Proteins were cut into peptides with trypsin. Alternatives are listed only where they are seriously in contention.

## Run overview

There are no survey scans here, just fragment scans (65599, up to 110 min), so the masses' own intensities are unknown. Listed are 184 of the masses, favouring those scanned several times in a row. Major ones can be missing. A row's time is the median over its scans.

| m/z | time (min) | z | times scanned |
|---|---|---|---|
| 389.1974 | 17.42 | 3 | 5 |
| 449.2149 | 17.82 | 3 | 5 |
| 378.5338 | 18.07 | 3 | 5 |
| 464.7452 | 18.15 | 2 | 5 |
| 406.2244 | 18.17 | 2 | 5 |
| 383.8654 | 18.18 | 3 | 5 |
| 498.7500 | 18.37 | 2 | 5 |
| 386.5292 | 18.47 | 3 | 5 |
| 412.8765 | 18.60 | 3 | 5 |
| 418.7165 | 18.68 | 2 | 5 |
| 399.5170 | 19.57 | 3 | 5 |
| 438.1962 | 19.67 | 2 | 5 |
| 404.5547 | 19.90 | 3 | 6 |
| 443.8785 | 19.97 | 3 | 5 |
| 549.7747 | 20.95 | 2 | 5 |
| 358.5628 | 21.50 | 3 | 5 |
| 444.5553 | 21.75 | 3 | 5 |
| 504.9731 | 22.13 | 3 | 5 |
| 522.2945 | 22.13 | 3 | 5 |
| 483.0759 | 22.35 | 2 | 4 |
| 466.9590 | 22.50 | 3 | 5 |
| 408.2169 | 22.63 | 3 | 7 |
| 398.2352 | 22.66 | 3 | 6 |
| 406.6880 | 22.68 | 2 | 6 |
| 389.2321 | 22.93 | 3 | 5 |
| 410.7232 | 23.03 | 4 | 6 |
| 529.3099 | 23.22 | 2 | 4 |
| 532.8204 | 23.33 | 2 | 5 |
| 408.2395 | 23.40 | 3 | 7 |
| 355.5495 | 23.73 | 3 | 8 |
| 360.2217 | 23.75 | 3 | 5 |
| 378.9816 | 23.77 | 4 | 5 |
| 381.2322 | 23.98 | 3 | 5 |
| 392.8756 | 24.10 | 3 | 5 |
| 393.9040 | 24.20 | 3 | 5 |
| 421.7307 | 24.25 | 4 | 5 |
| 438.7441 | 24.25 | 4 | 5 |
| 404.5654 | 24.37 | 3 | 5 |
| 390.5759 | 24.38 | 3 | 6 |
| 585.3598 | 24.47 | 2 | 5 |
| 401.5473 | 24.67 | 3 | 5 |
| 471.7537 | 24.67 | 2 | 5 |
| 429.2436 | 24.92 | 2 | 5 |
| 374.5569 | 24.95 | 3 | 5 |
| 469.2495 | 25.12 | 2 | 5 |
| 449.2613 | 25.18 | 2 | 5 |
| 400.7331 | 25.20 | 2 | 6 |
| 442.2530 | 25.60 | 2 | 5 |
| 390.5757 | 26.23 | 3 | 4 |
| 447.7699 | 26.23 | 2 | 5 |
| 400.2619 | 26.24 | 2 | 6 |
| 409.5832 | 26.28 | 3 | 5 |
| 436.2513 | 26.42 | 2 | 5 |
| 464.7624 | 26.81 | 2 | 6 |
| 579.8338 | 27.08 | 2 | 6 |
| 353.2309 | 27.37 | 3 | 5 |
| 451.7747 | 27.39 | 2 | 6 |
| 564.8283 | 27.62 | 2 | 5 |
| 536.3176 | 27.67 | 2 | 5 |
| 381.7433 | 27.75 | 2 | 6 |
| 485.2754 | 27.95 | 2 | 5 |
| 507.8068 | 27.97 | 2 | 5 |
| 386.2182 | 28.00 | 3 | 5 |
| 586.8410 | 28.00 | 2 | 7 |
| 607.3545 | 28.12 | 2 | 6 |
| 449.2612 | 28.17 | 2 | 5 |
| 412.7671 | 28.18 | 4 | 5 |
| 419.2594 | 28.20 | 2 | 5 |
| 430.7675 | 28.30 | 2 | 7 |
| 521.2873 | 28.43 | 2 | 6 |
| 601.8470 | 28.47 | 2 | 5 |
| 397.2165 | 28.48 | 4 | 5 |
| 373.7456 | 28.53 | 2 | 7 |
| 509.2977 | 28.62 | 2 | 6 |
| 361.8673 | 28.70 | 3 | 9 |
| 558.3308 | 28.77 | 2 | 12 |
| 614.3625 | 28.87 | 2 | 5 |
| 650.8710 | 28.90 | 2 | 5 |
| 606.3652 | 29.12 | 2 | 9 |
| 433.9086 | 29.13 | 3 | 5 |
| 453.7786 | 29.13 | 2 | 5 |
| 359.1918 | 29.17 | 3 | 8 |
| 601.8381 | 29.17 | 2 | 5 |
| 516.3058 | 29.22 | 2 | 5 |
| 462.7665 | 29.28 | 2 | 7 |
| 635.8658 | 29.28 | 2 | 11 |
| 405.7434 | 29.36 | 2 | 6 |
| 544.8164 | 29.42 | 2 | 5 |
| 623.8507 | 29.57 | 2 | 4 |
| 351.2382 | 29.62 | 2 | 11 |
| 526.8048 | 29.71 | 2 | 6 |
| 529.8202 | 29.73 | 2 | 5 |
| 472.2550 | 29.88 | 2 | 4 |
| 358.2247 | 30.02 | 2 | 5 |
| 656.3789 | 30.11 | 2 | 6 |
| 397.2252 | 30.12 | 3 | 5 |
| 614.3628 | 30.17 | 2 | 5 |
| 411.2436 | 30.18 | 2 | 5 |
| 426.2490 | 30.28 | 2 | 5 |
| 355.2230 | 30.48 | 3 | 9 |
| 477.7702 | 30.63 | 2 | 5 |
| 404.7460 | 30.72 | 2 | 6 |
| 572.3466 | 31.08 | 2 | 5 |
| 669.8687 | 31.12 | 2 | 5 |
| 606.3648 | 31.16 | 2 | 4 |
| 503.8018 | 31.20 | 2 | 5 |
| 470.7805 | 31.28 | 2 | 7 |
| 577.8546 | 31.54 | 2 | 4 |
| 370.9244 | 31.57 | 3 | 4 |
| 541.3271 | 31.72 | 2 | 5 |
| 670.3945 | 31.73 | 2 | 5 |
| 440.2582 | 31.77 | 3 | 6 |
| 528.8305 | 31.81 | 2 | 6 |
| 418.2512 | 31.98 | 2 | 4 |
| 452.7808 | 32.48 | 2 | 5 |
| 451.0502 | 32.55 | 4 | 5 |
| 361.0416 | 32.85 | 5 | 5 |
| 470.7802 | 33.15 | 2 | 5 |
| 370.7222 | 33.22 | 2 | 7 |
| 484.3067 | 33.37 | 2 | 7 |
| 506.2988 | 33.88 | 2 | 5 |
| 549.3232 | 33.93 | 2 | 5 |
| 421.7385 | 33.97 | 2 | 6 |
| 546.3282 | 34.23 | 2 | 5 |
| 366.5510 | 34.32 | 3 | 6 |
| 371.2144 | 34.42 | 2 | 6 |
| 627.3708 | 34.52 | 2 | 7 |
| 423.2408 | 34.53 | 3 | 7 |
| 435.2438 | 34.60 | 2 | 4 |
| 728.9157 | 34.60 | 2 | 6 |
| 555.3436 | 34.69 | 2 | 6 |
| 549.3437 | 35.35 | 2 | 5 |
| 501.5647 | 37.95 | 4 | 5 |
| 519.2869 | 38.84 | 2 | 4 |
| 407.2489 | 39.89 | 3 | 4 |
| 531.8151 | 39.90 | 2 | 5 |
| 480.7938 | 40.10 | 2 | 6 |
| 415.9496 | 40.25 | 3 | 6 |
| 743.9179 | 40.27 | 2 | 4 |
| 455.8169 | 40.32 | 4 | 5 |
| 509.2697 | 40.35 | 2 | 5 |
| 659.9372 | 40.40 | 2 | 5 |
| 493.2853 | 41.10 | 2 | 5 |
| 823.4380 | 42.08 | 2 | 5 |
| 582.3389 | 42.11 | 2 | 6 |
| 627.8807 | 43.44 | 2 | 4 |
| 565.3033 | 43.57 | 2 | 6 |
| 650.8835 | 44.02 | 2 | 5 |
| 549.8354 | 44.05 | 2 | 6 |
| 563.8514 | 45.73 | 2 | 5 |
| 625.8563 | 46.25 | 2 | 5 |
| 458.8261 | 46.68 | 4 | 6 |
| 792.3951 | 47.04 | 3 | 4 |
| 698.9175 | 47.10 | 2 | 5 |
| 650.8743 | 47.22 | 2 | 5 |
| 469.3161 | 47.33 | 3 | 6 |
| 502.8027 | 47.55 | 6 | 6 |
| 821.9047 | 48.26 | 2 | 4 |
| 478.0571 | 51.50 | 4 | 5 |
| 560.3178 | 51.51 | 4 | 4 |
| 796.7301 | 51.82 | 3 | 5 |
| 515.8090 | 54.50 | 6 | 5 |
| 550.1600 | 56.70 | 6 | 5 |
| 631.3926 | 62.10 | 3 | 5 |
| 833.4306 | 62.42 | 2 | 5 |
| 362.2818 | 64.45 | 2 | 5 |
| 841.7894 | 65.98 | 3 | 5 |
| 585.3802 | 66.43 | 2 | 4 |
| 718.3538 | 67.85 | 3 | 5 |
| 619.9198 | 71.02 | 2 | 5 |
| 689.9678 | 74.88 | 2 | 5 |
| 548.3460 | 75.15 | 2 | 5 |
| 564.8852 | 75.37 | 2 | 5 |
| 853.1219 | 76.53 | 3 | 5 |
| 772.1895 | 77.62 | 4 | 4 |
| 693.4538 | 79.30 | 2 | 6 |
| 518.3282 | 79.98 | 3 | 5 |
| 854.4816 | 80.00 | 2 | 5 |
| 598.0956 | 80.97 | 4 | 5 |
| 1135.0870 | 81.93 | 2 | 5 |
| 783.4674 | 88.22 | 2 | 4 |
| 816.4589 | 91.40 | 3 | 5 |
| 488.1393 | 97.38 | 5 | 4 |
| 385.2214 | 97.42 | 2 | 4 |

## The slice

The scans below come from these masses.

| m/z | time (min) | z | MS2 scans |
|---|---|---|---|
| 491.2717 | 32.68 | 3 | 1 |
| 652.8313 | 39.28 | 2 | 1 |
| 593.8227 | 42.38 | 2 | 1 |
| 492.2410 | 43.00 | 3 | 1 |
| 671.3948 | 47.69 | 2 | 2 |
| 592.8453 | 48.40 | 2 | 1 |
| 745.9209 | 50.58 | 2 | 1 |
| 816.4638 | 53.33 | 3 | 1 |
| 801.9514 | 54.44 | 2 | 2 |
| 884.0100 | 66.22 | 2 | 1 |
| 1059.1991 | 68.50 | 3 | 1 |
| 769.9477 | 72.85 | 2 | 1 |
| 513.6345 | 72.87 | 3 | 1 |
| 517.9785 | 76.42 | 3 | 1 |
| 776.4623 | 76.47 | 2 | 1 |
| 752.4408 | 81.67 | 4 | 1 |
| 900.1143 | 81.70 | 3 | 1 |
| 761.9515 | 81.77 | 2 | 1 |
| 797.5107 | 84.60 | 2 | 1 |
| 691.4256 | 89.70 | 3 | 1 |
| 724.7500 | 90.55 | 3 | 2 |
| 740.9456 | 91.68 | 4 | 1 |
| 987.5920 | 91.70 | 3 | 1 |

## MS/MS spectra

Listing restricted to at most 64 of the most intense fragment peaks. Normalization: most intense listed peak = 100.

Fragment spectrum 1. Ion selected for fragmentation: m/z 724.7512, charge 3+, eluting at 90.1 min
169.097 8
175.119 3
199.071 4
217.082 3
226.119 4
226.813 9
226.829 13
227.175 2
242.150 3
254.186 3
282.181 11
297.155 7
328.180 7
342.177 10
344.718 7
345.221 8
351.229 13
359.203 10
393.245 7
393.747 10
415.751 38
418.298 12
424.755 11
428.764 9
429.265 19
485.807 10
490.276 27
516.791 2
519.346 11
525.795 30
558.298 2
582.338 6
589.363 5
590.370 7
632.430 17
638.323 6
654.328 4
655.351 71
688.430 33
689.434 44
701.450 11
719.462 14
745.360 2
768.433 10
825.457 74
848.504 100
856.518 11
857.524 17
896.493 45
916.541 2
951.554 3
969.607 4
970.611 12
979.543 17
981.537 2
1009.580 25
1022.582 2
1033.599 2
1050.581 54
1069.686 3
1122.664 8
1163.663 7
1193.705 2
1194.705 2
Identified fragments: internal-AP 169.097, y1+ 175.119, internal-SE-H2O 199.071, internal-SE 217.082, internal-PQ 226.119, internal-IL 227.175, internal-LAG 242.150, internal-PQA 297.155, y6++ 328.180, y3-NH3+ 342.177, y3+ 359.203, b1+ 418.298, b2+ 519.346, y5+ 558.298, b3+ 632.430, y6-NH3+ 638.323, y6+ 655.351, b4-H2O+ 701.450, b4+ 719.462, y7+ 768.433, y8+ 825.457, b5+ 848.504, y9+ 896.493, a6+ 951.554, b6+ 979.543, y10+ 1009.580, a7+ 1022.582, b7+ 1050.581, y11+ 1122.664, b8+ 1163.663, y12+ 1193.705, y12+ 13C 1194.705
Assignment: [+304.2071]-LTLSEMAILAGLPQAPSR
Posterior probability: 0.99

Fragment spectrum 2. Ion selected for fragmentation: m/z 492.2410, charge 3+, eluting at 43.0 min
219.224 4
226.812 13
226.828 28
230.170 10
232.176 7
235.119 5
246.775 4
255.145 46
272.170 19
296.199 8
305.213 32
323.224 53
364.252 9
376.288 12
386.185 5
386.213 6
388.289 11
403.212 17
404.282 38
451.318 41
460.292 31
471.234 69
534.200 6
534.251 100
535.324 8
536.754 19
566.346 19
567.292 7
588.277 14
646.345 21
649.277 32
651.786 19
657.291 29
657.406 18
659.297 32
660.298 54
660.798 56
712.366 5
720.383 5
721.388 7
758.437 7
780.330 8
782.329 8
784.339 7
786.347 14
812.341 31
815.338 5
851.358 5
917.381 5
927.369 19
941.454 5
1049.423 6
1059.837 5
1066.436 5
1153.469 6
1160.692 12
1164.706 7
Identified fragments: y2-NH3+ 255.145, y2+ 272.170, intact tag 305.213, a1+ 364.252, y3-NH3+ 386.185, y3+ 403.212, b5++ 471.234, y4+ 534.251, b6++ 536.754, b3-NH3+ 646.345, y5+ 649.277, y6+ 812.341, y7+ 927.369, b5+ 941.454, y8-NH3+ 1066.436
Assignment: [+304.2071]-SRDYDMMPR
Posterior probability: 0.98

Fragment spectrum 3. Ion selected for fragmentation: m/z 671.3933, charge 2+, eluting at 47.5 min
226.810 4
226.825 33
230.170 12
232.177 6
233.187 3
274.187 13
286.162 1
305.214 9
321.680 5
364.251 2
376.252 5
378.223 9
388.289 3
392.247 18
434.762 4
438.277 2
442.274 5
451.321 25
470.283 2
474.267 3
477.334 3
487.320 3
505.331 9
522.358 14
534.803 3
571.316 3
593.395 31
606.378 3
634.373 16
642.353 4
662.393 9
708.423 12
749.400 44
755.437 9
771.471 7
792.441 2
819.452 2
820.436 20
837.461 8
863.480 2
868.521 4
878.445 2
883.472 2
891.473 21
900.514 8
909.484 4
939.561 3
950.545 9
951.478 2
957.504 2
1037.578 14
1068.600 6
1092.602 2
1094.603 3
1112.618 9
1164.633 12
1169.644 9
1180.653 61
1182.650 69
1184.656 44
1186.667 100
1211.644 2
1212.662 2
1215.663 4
Identified fragments: intact tag 305.214, a1+ 364.251, b1+ 392.247, y1+ 451.321, a2+ 477.334, b2-H2O+ 487.320, b2+ 505.331, y2+ 522.358, y3+ 593.395, a3+ 606.378, b3+ 634.373, precursor-H2O++ 662.393, y4+ 708.423, b4+ 749.400, a5+ 792.441, y5-H2O+ 819.452, b5+ 820.436, y5+ 837.461, a6+ 863.480, b6+ 891.473, y6+ 950.545
Assignment: [+304.2071]-SLEDAAK[+304.2071]
Posterior probability: 0.90

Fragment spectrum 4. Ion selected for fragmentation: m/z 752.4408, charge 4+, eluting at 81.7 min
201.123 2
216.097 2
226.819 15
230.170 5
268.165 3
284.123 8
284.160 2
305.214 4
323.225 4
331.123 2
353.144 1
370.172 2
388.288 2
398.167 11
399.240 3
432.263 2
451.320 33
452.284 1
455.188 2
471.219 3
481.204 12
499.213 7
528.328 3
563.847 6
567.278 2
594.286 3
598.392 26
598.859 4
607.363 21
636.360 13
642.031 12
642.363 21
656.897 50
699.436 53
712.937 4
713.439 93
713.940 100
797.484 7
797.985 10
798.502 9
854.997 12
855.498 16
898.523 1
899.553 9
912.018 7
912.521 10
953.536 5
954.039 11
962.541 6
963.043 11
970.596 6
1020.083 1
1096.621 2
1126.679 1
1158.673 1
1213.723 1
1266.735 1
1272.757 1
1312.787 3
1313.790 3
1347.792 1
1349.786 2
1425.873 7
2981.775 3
Identified fragments: internal-TV 201.123, internal-NT 216.097, internal-PAD 284.123, intact tag 305.214, internal-DNT 331.123, internal-PADN 398.167, y1+ 451.320, b1+ 452.284, internal-PADNT 499.213, b4++ 528.328, b5++ 563.847, y2+ 598.392, b6++ 607.363, b7++ 656.897, y3+ 699.436, b8++ 713.439, b8++ 13C 713.940, b10++ 797.484, b10++ 13C 797.985, y4+ 798.502, b11++ 854.997, b11++ 13C 855.498, y5+ 899.553, b12++ 912.018, b12++ 13C 912.521, b13-H2O++ 953.536, b13++ 962.541, b13++ 13C 963.043, y6+ 970.596, b16-NH3++ 1096.621, b5+ 1126.679, b6+ 1213.723, b7+ 1312.787, b7+ 13C 1313.790, b8+ 1425.873
Assignment: [+304.2071]-FK[+304.2071]GNASVLPADNTLATVTFK[+304.2071]
Posterior probability: 0.99

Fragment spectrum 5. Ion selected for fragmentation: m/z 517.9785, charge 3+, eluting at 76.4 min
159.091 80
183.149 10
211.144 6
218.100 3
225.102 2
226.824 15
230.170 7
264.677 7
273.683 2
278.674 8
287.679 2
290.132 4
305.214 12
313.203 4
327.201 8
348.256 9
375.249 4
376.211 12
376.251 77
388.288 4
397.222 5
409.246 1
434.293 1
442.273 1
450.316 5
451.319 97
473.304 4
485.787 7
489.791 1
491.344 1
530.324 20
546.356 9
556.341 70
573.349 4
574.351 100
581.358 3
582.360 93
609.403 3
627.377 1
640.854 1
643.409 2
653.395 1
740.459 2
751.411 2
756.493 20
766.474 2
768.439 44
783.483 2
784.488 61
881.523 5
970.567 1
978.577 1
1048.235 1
Identified fragments: Imm-W 159.091, internal-PL-CO 183.149, internal-PL 211.144, intact tag 305.214, a1+ 348.256, y3-NH3++ 376.211, b1+ 376.251, internal-PLW 397.222, internal-PTPL 409.246, y1-NH3+ 434.293, y1+ 451.319, b2+ 473.304, y5++ 489.791, a3+ 546.356, b3-H2O+ 556.341, b3+ 574.351, y2+ 582.360, b4-H2O+ 653.395, y3-NH3+ 751.411, a5+ 756.493, b5-H2O+ 766.474, y3+ 768.439, b5+ 784.488, y4+ 881.523, b6+ 970.567, y5+ 978.577
Assignment: [+304.2071]-APTPLWMK[+304.2071]
Posterior probability: 0.99

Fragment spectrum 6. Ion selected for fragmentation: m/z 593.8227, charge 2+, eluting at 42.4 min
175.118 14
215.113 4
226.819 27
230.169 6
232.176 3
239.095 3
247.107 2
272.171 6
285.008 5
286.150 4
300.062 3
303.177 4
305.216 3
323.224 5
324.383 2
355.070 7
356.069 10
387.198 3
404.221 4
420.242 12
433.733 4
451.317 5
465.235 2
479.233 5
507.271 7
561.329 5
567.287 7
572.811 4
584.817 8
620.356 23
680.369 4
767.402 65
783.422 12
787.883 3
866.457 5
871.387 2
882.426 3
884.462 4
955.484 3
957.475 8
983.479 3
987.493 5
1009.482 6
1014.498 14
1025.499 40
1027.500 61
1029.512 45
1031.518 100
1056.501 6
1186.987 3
Identified fragments: y1+ 175.118, y2-NH3+ 215.113, y3-NH3+ 286.150, y3+ 303.177, intact tag 305.216, y4-NH3+ 387.198, y4+ 404.221, b1+ 420.242, internal-SLYT 465.235, b2+ 507.271, y5+ 567.287, precursor-H2O++ 584.817, b3+ 620.356, y6+ 680.369, y7+ 767.402, b4+ 783.422, b5-H2O+ 866.457, b5+ 884.462
Assignment: [+304.2071]-DSLYTAGR
Posterior probability: 0.99

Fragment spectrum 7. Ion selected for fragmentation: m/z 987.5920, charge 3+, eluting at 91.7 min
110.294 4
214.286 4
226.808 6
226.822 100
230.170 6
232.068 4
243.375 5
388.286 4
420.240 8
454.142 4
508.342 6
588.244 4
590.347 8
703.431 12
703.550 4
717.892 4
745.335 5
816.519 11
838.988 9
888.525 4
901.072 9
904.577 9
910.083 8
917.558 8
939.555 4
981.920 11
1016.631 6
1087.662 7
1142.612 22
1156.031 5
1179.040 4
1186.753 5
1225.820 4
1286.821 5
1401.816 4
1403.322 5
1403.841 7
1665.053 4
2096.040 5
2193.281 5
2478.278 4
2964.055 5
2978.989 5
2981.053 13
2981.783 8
Identified fragments: b1+ 420.240, y2+ 508.342, b3+ 590.347, b4+ 703.431, b5+ 816.519, b12-H2O++ 901.072, b12++ 910.083, b6+ 917.558, precursor-NH3+++ 981.920, b7+ 1016.631, b8+ 1087.662, y7+ 1142.612, b9+ 1186.753
Assignment: [+304.2071]-DLGILTVAVVTK[+304.2071]PFNFEGK[+304.2071]
Posterior probability: 0.99

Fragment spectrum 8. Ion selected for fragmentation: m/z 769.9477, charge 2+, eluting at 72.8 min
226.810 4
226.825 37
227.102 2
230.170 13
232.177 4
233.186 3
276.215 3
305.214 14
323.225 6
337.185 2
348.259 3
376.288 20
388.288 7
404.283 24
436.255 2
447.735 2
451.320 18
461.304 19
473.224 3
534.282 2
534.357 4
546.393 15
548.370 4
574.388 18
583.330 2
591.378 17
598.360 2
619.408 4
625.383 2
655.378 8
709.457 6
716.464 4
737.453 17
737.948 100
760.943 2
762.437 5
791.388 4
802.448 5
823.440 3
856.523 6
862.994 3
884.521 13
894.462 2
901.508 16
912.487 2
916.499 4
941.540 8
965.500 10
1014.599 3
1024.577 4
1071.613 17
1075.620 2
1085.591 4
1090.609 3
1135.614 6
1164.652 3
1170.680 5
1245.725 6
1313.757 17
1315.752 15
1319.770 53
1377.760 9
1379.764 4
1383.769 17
Identified fragments: intact tag 305.214, a1+ 376.288, b1+ 404.283, y1+ 451.320, b2+ 461.304, y2-CH4SO+ 534.357, a3+ 546.393, b3+ 574.388, y3-CH4SO+ 591.378, y2+ 598.360, y3+ 655.378, a4+ 709.457, b4+ 737.453, precursor-CH4SO++ 737.948, precursor-H2O++ 760.943, y4+ 802.448, a5+ 856.523, b5+ 884.521, y5-CH4SO+ 901.508, b6+ 941.540, y5+ 965.500, y6-CH4SO+ 1014.599, b7-CH4SO+ 1024.577, y7-CH4SO+ 1071.613, y7+ 1135.614
Assignment: [+304.2071]-VGIYFGM[+15.9949]K[+304.2071]
Posterior probability: 0.99

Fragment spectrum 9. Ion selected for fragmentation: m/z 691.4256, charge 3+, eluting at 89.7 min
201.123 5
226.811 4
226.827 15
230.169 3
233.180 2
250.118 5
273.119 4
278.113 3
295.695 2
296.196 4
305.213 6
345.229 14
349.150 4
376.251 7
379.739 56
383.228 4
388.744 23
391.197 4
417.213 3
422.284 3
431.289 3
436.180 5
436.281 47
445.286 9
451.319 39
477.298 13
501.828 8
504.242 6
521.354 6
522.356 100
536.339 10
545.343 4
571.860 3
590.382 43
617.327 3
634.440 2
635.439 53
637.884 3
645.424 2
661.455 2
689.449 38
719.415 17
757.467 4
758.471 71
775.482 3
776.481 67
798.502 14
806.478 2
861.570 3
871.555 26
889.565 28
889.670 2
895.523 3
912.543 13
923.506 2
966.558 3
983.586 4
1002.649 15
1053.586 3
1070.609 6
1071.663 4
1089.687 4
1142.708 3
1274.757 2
Identified fragments: internal-SI 201.123, internal-NY-CO 250.118, internal-SAN 273.119, internal-NY 278.113, intact tag 305.213, internal-ANY 349.150, b1+ 376.251, internal-NYI 391.197, internal-SANY 436.180, y1+ 451.319, b2+ 477.298, y2+ 522.356, b3+ 590.382, y3+ 635.439, a4+ 661.455, b4+ 689.449, b5-H2O+ 758.471, b5+ 776.481, y4+ 798.502, a6+ 861.570, b6-H2O+ 871.555, b6+ 889.565, y5-NH3+ 895.523, y5+ 912.543, y6-NH3+ 966.558, y6+ 983.586, b7+ 1002.649, y7-NH3+ 1053.586, y7+ 1070.609, b8-H2O+ 1071.663, b8+ 1089.687, b9-H2O+ 1142.708, b10+ 1274.757
Assignment: [+304.2071]-ATLVSILSANYIAK[+304.2071]
Posterior probability: 0.99

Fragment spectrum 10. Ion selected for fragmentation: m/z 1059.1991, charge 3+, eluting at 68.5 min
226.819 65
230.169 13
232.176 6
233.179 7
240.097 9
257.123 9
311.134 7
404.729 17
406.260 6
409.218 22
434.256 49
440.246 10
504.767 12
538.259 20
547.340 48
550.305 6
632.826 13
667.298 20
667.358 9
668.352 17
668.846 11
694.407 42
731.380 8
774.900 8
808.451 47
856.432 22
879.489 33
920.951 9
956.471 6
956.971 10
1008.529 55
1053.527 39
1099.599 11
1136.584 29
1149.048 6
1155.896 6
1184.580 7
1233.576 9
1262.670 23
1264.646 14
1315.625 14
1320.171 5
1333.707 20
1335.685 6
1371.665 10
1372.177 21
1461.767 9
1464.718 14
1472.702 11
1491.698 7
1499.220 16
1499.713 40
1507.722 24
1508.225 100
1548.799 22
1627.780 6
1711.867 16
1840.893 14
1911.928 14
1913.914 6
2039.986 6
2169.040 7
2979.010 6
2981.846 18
Identified fragments: internal-QQ 257.123, a1+ 406.260, y3+ 409.218, b1+ 434.256, y4+ 538.259, b2+ 547.340, y6++ 550.305, y5+ 667.298, y8++ 667.358, b3+ 694.407, y9++ 731.380, y10++ 774.900, b4+ 808.451, y11++ 856.432, b5+ 879.489, y12++ 920.951, y13++ 956.471, y13++ 13C 956.971, b6+ 1008.529, precursor-NH3+++ 1053.527, y6+ 1099.599, b7+ 1136.584, y16++ 1149.048, y17++ 1184.580, y7+ 1262.670, b8+ 1264.646, y8+ 1333.707, b9+ 1335.685, y20++ 1371.665, y20++ 13C 1372.177, y9+ 1461.767, b10+ 1464.718, y10+ 1548.799, b11+ 1627.780, y11+ 1711.867, y12+ 1840.893, y13+ 1911.928, b14+ 1913.914, y14+ 2039.986
Assignment: [+304.2071]-ELFNAEQQAEYSQAYK[+304.2071]EEYAR
Posterior probability: 0.99

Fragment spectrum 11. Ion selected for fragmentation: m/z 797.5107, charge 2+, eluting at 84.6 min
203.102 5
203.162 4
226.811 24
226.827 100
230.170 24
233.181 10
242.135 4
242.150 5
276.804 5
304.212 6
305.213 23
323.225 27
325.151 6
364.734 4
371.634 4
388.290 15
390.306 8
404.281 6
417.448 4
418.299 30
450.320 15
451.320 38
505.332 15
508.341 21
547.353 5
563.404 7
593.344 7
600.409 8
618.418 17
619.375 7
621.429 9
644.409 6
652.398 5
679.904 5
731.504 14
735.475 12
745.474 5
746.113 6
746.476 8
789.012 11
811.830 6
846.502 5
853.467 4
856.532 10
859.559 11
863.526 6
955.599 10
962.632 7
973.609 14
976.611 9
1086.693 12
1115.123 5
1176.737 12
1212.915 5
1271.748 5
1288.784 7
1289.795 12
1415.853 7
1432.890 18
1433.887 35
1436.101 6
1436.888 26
Identified fragments: intact tag 305.213, a1+ 390.306, b1+ 418.299, y1+ 451.320, b2+ 505.332, y2+ 508.341, b3-H2O+ 600.409, b3+ 618.418, y3+ 621.429, b4+ 731.504, y4+ 735.475, precursor-NH3++ 789.012, y5-NH3+ 846.502, b5+ 859.559, y5+ 863.526, b6-H2O+ 955.599, b6+ 973.609, y6+ 976.611, b7+ 1086.693, y8+ 1176.737
Assignment: [+304.2071]-LSLLQNLGK[+304.2071]
Posterior probability: 0.99

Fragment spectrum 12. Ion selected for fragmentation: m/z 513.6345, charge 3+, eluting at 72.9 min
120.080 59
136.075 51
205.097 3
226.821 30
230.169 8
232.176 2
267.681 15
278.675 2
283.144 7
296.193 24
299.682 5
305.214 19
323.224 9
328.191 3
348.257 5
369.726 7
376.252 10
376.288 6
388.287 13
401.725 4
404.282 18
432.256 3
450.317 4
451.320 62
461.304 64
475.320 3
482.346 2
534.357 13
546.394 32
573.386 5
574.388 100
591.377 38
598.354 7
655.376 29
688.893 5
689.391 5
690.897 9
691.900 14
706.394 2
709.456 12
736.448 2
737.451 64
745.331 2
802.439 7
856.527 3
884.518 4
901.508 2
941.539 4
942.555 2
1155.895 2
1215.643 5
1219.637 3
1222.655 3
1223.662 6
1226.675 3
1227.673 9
The same neutral mass as scan 8, at another charge and at about the same time. Recurring here: that scan's b3+, b4+, b5+, b6+, y1+, y2+, y3+ and y4+.
Identified fragments: Imm-F 120.080, Imm-Y 136.075, internal-FG 205.097, y2-CH4SO++ 267.681, y3-CH4SO++ 296.193, y2++ 299.682, intact tag 305.214, y3++ 328.191, y4-CH4SO++ 369.726, a1+ 376.288, y4++ 401.725, b1+ 404.282, y1+ 451.320, b2+ 461.304, y2-CH4SO+ 534.357, a3+ 546.394, b3+ 574.388, y3-CH4SO+ 591.377, y2+ 598.354, y3+ 655.376, a4+ 709.456, b4+ 737.451, y4+ 802.439, a5+ 856.527, b5+ 884.518, y5-CH4SO+ 901.508, b6+ 941.539
Assignment: [+304.2071]-VGIYFGM[+15.9949]K[+304.2071]
Posterior probability: 0.99

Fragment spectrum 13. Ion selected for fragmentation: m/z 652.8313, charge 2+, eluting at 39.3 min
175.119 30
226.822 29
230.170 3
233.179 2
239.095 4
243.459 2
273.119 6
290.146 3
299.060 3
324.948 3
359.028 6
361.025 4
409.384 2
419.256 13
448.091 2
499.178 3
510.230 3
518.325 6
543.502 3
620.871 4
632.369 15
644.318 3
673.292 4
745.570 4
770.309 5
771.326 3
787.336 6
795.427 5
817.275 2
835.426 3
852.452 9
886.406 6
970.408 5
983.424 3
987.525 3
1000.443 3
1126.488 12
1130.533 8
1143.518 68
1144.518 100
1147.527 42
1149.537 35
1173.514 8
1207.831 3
Identified fragments: y1+ 175.119, y2-NH3+ 273.119, y2+ 290.146, b1+ 419.256, internal-YGYD 499.178, y4+ 510.230, b2+ 518.325, b3+ 632.369, precursor-NH3++ 644.318, y5+ 673.292, y6-NH3+ 770.309, y6+ 787.336, b4+ 795.427, b5-NH3+ 835.426, b5+ 852.452, y7+ 886.406, b7+ 1130.533
Assignment: [+304.2071]-NVNYGYDR
Posterior probability: 0.99

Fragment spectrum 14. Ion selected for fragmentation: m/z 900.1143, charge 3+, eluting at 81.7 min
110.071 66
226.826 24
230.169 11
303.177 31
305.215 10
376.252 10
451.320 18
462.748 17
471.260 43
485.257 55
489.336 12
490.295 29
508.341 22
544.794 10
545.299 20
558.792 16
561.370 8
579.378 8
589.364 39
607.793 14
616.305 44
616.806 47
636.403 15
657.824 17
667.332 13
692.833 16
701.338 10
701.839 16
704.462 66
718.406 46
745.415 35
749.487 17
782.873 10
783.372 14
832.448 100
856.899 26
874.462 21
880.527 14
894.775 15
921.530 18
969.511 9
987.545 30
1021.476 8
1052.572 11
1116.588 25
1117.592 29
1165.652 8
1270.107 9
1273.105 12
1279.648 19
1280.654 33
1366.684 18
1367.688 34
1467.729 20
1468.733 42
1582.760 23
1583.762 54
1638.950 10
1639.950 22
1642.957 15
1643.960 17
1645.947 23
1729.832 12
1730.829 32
Identified fragments: Imm-H 110.071, y2+ 303.177, intact tag 305.215, b6++ 485.257, b2+ 490.295, y4+ 545.299, b7++ 558.792, a3+ 561.370, b3+ 589.364, b8-NH3++ 607.793, b8++ 616.305, b8++ 13C 616.806, b9-H2O++ 657.824, b10-H2O++ 701.338, b10-H2O++ 13C 701.839, b4+ 718.406, y6+ 745.415, b11-H2O++ 782.873, b11-H2O++ 13C 783.372, b5+ 832.448, y14-NH3++ 856.899, y7+ 874.462, b6+ 969.511, y8+ 987.545, y10+ 1279.648, y11+ 1366.684, y12+ 1467.729, b11+ 1582.760, y14+ 1729.832
Assignment: [+304.2071]-NAVENHFDTSYELESLLEQR
Posterior probability: 0.98

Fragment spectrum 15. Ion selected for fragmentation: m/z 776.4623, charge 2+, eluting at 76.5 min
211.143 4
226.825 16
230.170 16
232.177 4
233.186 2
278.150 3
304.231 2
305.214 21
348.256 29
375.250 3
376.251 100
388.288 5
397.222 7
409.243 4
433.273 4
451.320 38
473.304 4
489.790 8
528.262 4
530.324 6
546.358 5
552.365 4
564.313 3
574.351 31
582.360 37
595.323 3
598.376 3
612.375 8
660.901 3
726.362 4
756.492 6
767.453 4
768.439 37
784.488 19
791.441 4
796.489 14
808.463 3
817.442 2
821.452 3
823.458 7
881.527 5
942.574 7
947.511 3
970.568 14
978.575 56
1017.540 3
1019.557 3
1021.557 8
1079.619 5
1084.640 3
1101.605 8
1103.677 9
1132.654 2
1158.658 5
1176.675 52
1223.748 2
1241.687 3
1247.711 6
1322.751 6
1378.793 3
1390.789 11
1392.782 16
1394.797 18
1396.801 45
Same neutral mass as scan 5, in a different charge state and at about the same time. Shared peaks include scan 5's b5+, b6+, y1+, y2+, y3+, y4+, y5+ and y5++.
Identified fragments: internal-PL 211.143, intact tag 305.214, a1+ 348.256, b1+ 376.251, internal-PLW 397.222, internal-PTPL 409.243, y1+ 451.320, b2+ 473.304, y5++ 489.790, internal-PLWM 528.262, a3+ 546.358, b3+ 574.351, y2+ 582.360, internal-PTPLW 595.323, internal-PTPLWM 726.362, a5+ 756.492, precursor-H2O++ 767.453, y3+ 768.439, b5+ 784.488, y4+ 881.527, a6+ 942.574, b6+ 970.568, y5+ 978.575, y6+ 1079.619, b7+ 1101.605, y7-H2O+ 1158.658, y7+ 1176.675
Assignment: [+304.2071]-APTPLWMK[+304.2071]
Posterior probability: 0.99
Probably mixed in: [+304.2071]-QMLNK[+304.2071]PPLPFTK[+304.2071], 3+, precursor 776.14. Ions: y2+ 552.365, b2+ 564.313, b4+ 791.441, y4+ 796.489, y7+ 1103.677, b5+ 1223.748

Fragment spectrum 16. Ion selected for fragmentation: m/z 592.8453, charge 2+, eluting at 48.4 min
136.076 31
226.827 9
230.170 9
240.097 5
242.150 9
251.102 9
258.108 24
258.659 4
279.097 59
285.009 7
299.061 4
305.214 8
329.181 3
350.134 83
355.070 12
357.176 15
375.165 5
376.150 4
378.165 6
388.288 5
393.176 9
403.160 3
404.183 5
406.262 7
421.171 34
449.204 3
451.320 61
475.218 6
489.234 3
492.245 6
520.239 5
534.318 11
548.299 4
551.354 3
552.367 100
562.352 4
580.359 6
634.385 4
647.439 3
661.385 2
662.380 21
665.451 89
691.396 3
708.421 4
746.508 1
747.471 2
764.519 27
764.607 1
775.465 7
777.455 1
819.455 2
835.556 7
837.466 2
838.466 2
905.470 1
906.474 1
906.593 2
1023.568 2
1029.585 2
Identified fragments: Imm-Y 136.076, internal-AAV 242.150, a2+ 251.102, internal-DAA 258.108, b2+ 279.097, intact tag 305.214, b3+ 350.134, internal-DAAV 357.176, a4+ 393.176, b4-H2O+ 403.160, b4+ 421.171, y1+ 451.320, a5+ 492.245, b5+ 520.239, y2+ 552.367, y3-H2O+ 647.439, y3+ 665.451, y4-H2O+ 746.508, y4+ 764.519, y5+ 835.556, y6+ 906.593
Assignment: YDAAVITK[+304.2071]
Posterior probability: 0.99

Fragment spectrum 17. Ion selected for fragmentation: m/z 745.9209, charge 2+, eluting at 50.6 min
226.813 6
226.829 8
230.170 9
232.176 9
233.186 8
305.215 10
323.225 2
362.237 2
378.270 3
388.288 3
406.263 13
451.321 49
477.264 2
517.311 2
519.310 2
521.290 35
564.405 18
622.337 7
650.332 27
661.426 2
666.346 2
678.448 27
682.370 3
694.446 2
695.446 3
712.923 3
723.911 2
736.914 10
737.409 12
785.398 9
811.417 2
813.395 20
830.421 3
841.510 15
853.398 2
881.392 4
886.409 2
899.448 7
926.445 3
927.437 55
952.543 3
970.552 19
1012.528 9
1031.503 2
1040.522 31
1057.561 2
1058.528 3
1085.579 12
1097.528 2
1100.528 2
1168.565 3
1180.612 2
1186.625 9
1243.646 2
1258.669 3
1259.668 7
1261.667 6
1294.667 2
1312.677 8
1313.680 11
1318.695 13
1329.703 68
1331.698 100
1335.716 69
Identified fragments: intact tag 305.215, a1+ 378.270, b1+ 406.263, y1+ 451.321, y5-NH3++ 477.264, b2+ 521.290, y2+ 564.405, a3+ 622.337, b3+ 650.332, y3-NH3+ 661.426, y3+ 678.448, precursor-H2O++ 736.914, precursor-NH3++ 737.409, a4+ 785.398, b4+ 813.395, y4+ 841.510, a5+ 899.448, b5+ 927.437, y5-H2O+ 952.543, y5+ 970.552, a6+ 1012.528, b6+ 1040.522, y6+ 1085.579
Assignment: [+304.2071]-TDEYNIK[+304.2071]
Posterior probability: 0.99

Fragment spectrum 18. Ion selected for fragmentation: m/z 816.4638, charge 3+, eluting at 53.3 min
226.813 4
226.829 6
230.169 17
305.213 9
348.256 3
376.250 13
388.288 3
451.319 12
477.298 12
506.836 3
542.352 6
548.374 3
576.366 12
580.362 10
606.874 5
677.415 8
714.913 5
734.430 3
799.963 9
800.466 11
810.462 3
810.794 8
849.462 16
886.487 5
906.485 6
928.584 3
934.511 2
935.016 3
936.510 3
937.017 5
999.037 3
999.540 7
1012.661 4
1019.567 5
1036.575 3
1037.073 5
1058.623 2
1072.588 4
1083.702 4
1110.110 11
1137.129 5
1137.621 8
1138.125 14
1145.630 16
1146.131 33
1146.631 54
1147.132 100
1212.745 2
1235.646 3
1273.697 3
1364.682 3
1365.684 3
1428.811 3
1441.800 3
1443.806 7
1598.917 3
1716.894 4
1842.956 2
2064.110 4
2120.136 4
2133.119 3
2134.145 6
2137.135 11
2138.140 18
Identified fragments: intact tag 305.213, a1+ 348.256, b1+ 376.250, y1+ 451.319, b2+ 477.298, y3++ 506.836, y4++ 542.352, a3+ 548.374, b3+ 576.366, y2+ 580.362, y5++ 606.874, b4+ 677.415, y7++ 714.913, b5+ 734.430, y9++ 799.963, y9++ 13C 800.466, precursor-H2O+++ 810.462, precursor-NH3+++ 810.794, b6+ 849.462, b7+ 906.485, b13++ 934.511, b13++ 13C 935.016, y12++ 936.510, y12++ 13C 937.017, b14++ 999.037, y3+ 1012.661, b8+ 1019.567, y14++ 1036.575, y14++ 13C 1037.073, y4+ 1083.702, y5+ 1212.745, b10+ 1235.646, b11+ 1364.682, b11+ 13C 1365.684, y7+ 1428.811, y9+ 1598.917
Assignment: [+304.2071]-ATVTGDGLSQ[+0.9840]EAK[+304.2071]EK[+304.2071]
Posterior probability: 0.98

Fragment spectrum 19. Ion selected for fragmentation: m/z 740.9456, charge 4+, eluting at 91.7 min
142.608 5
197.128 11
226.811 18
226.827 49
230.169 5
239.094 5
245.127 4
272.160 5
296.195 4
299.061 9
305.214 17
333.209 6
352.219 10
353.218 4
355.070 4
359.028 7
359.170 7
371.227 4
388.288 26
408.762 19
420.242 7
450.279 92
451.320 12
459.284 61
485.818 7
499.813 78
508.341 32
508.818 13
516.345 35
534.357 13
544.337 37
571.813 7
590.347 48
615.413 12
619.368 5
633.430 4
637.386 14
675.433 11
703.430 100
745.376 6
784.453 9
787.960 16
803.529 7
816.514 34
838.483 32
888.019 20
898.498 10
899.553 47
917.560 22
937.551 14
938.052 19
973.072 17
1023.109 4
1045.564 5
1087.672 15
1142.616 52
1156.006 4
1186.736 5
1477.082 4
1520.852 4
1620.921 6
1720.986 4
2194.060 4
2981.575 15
The same neutral mass as scan 7, at another charge and at about the same time. Shared peaks include scan 7's b3+, b4+, b5+, b6+, b8+, b9+, y2+ and y7+.
Identified fragments: internal-PF 245.127, internal-TVA 272.160, intact tag 305.214, internal-PFN 359.170, internal-TVAV 371.227, b1+ 420.242, y1+ 451.320, y2+ 508.341, internal-TK[+304.2071]-H2O 516.345, internal-TK[+304.2071] 534.357, y7++ 571.813, b3+ 590.347, internal-VTK[+304.2071]-H2O 615.413, y3-H2O+ 619.368, internal-VTK[+304.2071] 633.430, y3+ 637.386, a4+ 675.433, b4+ 703.430, y4+ 784.453, y8++ 787.960, b5+ 816.514, y9++ 838.483, y10++ 888.019, y5+ 898.498, b6-H2O+ 899.553, b6+ 917.560, y11++ 937.551, y11++ 13C 938.052, y12++ 973.072, y6+ 1045.564, b8+ 1087.672, y7+ 1142.616, b9+ 1186.736
Assignment: [+304.2071]-DLGILTVAVVTK[+304.2071]PFNFEGK[+304.2071]
Posterior probability: 0.99

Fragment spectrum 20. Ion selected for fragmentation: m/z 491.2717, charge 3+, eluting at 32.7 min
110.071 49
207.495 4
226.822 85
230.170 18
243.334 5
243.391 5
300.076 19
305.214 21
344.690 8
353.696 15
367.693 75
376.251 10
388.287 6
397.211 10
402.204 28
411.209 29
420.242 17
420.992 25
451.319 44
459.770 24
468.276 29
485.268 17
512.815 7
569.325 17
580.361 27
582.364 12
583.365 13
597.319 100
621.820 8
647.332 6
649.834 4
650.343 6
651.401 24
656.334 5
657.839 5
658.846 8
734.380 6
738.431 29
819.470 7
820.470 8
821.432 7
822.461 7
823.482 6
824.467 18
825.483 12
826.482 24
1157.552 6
Identified fragments: Imm-H 110.071, intact tag 305.214, b3++ 367.693, b4-H2O++ 402.204, b4++ 411.209, y1+ 451.319, b1+ 468.276, precursor-H2O+++ 485.268, a2+ 569.325, y2+ 580.361, b2+ 597.319, y3+ 651.401, b3+ 734.380, y4+ 738.431
Assignment: [+304.2071]-YEHSAQ[+0.9840]K[+304.2071]
Posterior probability: 0.99

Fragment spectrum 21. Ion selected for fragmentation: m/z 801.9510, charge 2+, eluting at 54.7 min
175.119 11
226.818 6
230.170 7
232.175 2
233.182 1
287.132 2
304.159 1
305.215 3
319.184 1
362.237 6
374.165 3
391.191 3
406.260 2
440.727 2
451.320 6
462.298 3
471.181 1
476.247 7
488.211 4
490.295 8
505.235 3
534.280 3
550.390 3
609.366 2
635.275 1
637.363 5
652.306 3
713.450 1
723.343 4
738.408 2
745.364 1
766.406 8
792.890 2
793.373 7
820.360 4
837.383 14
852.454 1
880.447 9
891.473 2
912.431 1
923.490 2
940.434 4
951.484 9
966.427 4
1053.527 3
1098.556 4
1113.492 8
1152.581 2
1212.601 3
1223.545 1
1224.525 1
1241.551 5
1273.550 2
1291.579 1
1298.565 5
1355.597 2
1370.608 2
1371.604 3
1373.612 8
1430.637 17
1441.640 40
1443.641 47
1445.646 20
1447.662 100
Identified fragments: intact tag 305.215, y1+ 451.320, b2+ 534.280, y2+ 550.390, b4-H2O+ 793.373, b5+ 940.434, b6+ 1053.527, b7+ 1152.581
Assignment: [+304.2071]-NDYNEIVK[+304.2071]
Posterior probability: 0.90
Probably mixed in: [+304.2071]-GQFENAFNSER, 2+, precursor 801.90. Ions: y1+ 175.119, y2+ 304.159, y3+ 391.191, b2+ 490.295, y4+ 505.235, b3+ 637.363, y5+ 652.306, y6+ 723.343, b4+ 766.406, y7+ 837.383, b5+ 880.447, b6+ 951.484, y8+ 966.427, b7+ 1098.556, y9+ 1113.492, b8+ 1212.601, y10+ 1241.551

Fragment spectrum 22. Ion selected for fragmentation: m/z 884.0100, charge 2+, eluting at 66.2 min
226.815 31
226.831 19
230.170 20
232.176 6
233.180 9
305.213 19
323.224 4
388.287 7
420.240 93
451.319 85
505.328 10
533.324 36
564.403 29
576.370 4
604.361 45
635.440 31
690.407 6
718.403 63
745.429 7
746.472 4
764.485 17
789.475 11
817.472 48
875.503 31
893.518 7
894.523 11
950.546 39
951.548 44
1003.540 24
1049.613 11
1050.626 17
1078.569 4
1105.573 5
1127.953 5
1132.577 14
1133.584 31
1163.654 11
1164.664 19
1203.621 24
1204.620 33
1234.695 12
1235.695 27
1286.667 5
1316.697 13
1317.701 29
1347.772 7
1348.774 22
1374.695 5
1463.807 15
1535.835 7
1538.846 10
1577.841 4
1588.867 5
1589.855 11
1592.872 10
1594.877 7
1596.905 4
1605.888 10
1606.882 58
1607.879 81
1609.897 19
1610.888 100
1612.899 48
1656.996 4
Identified fragments: intact tag 305.213, b1+ 420.240, y1+ 451.319, a2+ 505.328, b2+ 533.324, y2+ 564.403, a3+ 576.370, b3+ 604.361, y3+ 635.440, a4+ 690.407, b4+ 718.403, y4-H2O+ 746.472, y4+ 764.485, a5+ 789.475, b5+ 817.472, precursor-NH3++ 875.503, y5+ 893.518, y6+ 950.546, y6+ 13C 951.548, b7+ 1003.540, y7+ 1049.613, b8+ 1132.577, y8+ 1163.654, b9+ 1203.621, b9+ 13C 1204.620, y9+ 1234.695, b10+ 1316.697, y10+ 1347.772
Assignment: [+304.2071]-DIANVGEEALK[+304.2071]
Posterior probability: 0.99

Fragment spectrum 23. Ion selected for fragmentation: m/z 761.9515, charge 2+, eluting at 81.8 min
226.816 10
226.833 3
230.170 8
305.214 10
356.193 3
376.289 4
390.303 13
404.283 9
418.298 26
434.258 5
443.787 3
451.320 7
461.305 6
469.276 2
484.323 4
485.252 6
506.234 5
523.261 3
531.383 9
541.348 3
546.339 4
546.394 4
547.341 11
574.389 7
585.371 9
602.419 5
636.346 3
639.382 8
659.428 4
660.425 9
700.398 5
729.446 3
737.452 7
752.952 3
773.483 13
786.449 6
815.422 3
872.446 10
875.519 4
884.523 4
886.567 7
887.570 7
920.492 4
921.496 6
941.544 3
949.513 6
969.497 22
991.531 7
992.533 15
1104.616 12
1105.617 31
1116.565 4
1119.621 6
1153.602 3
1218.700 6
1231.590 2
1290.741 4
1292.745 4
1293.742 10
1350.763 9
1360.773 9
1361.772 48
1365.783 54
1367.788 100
Compared with scan 8, this peptide measures about 15.99 Da lighter. Recurring here: that scan's b1+, b2+, b3+, b4+, b5+, b6+ and y1+. Shifted by that mass: scan 8's y3+ to 639.382, y4+ to 786.449, y5+ to 949.513, y7+ to 1119.621.
Identified fragments: intact tag 305.214, a1+ 376.289, b1+ 404.283, y1+ 451.320, b2+ 461.305, a3+ 546.394, b3+ 574.389, y3+ 639.382, b4+ 737.452, precursor-H2O++ 752.952, y4+ 786.449, b5+ 884.523, b6+ 941.544, y5+ 949.513, y7+ 1119.621
Assignment: [+304.2071]-VGIYFGMK[+304.2071]
Posterior probability: 0.90

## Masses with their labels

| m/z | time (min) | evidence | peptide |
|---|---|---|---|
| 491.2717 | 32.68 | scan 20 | [+304.2071]-YEHSAQ[+0.9840]K[+304.2071] |
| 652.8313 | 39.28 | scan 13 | [+304.2071]-NVNYGYDR |
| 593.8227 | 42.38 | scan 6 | [+304.2071]-DSLYTAGR |
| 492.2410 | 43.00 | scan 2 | [+304.2071]-SRDYDMMPR |
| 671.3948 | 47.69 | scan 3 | [+304.2071]-SLEDAAK[+304.2071] |
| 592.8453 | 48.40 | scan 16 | YDAAVITK[+304.2071] |
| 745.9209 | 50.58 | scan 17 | [+304.2071]-TDEYNIK[+304.2071] |
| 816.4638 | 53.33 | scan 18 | [+304.2071]-ATVTGDGLSQ[+0.9840]EAK[+304.2071]EK[+304.2071] |
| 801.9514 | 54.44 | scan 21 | [+304.2071]-NDYNEIVK[+304.2071] |
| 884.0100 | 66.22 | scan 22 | [+304.2071]-DIANVGEEALK[+304.2071] |
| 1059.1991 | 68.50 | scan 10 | [+304.2071]-ELFNAEQQAEYSQAYK[+304.2071]EEYAR |
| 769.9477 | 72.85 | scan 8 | [+304.2071]-VGIYFGM[+15.9949]K[+304.2071] |
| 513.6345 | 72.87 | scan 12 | [+304.2071]-VGIYFGM[+15.9949]K[+304.2071] |
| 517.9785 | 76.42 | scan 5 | [+304.2071]-APTPLWMK[+304.2071] |
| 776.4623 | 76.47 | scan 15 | [+304.2071]-APTPLWMK[+304.2071] |
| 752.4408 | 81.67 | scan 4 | [+304.2071]-FK[+304.2071]GNASVLPADNTLATVTFK[+304.2071] |
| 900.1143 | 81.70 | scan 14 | [+304.2071]-NAVENHFDTSYELESLLEQR |
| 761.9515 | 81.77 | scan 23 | [+304.2071]-VGIYFGMK[+304.2071] |
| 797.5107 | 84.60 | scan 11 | [+304.2071]-LSLLQNLGK[+304.2071] |
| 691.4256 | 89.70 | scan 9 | [+304.2071]-ATLVSILSANYIAK[+304.2071] |
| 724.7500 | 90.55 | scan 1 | [+304.2071]-LTLSEMAILAGLPQAPSR |
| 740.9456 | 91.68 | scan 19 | [+304.2071]-DLGILTVAVVTK[+304.2071]PFNFEGK[+304.2071] |
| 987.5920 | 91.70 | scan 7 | [+304.2071]-DLGILTVAVVTK[+304.2071]PFNFEGK[+304.2071] |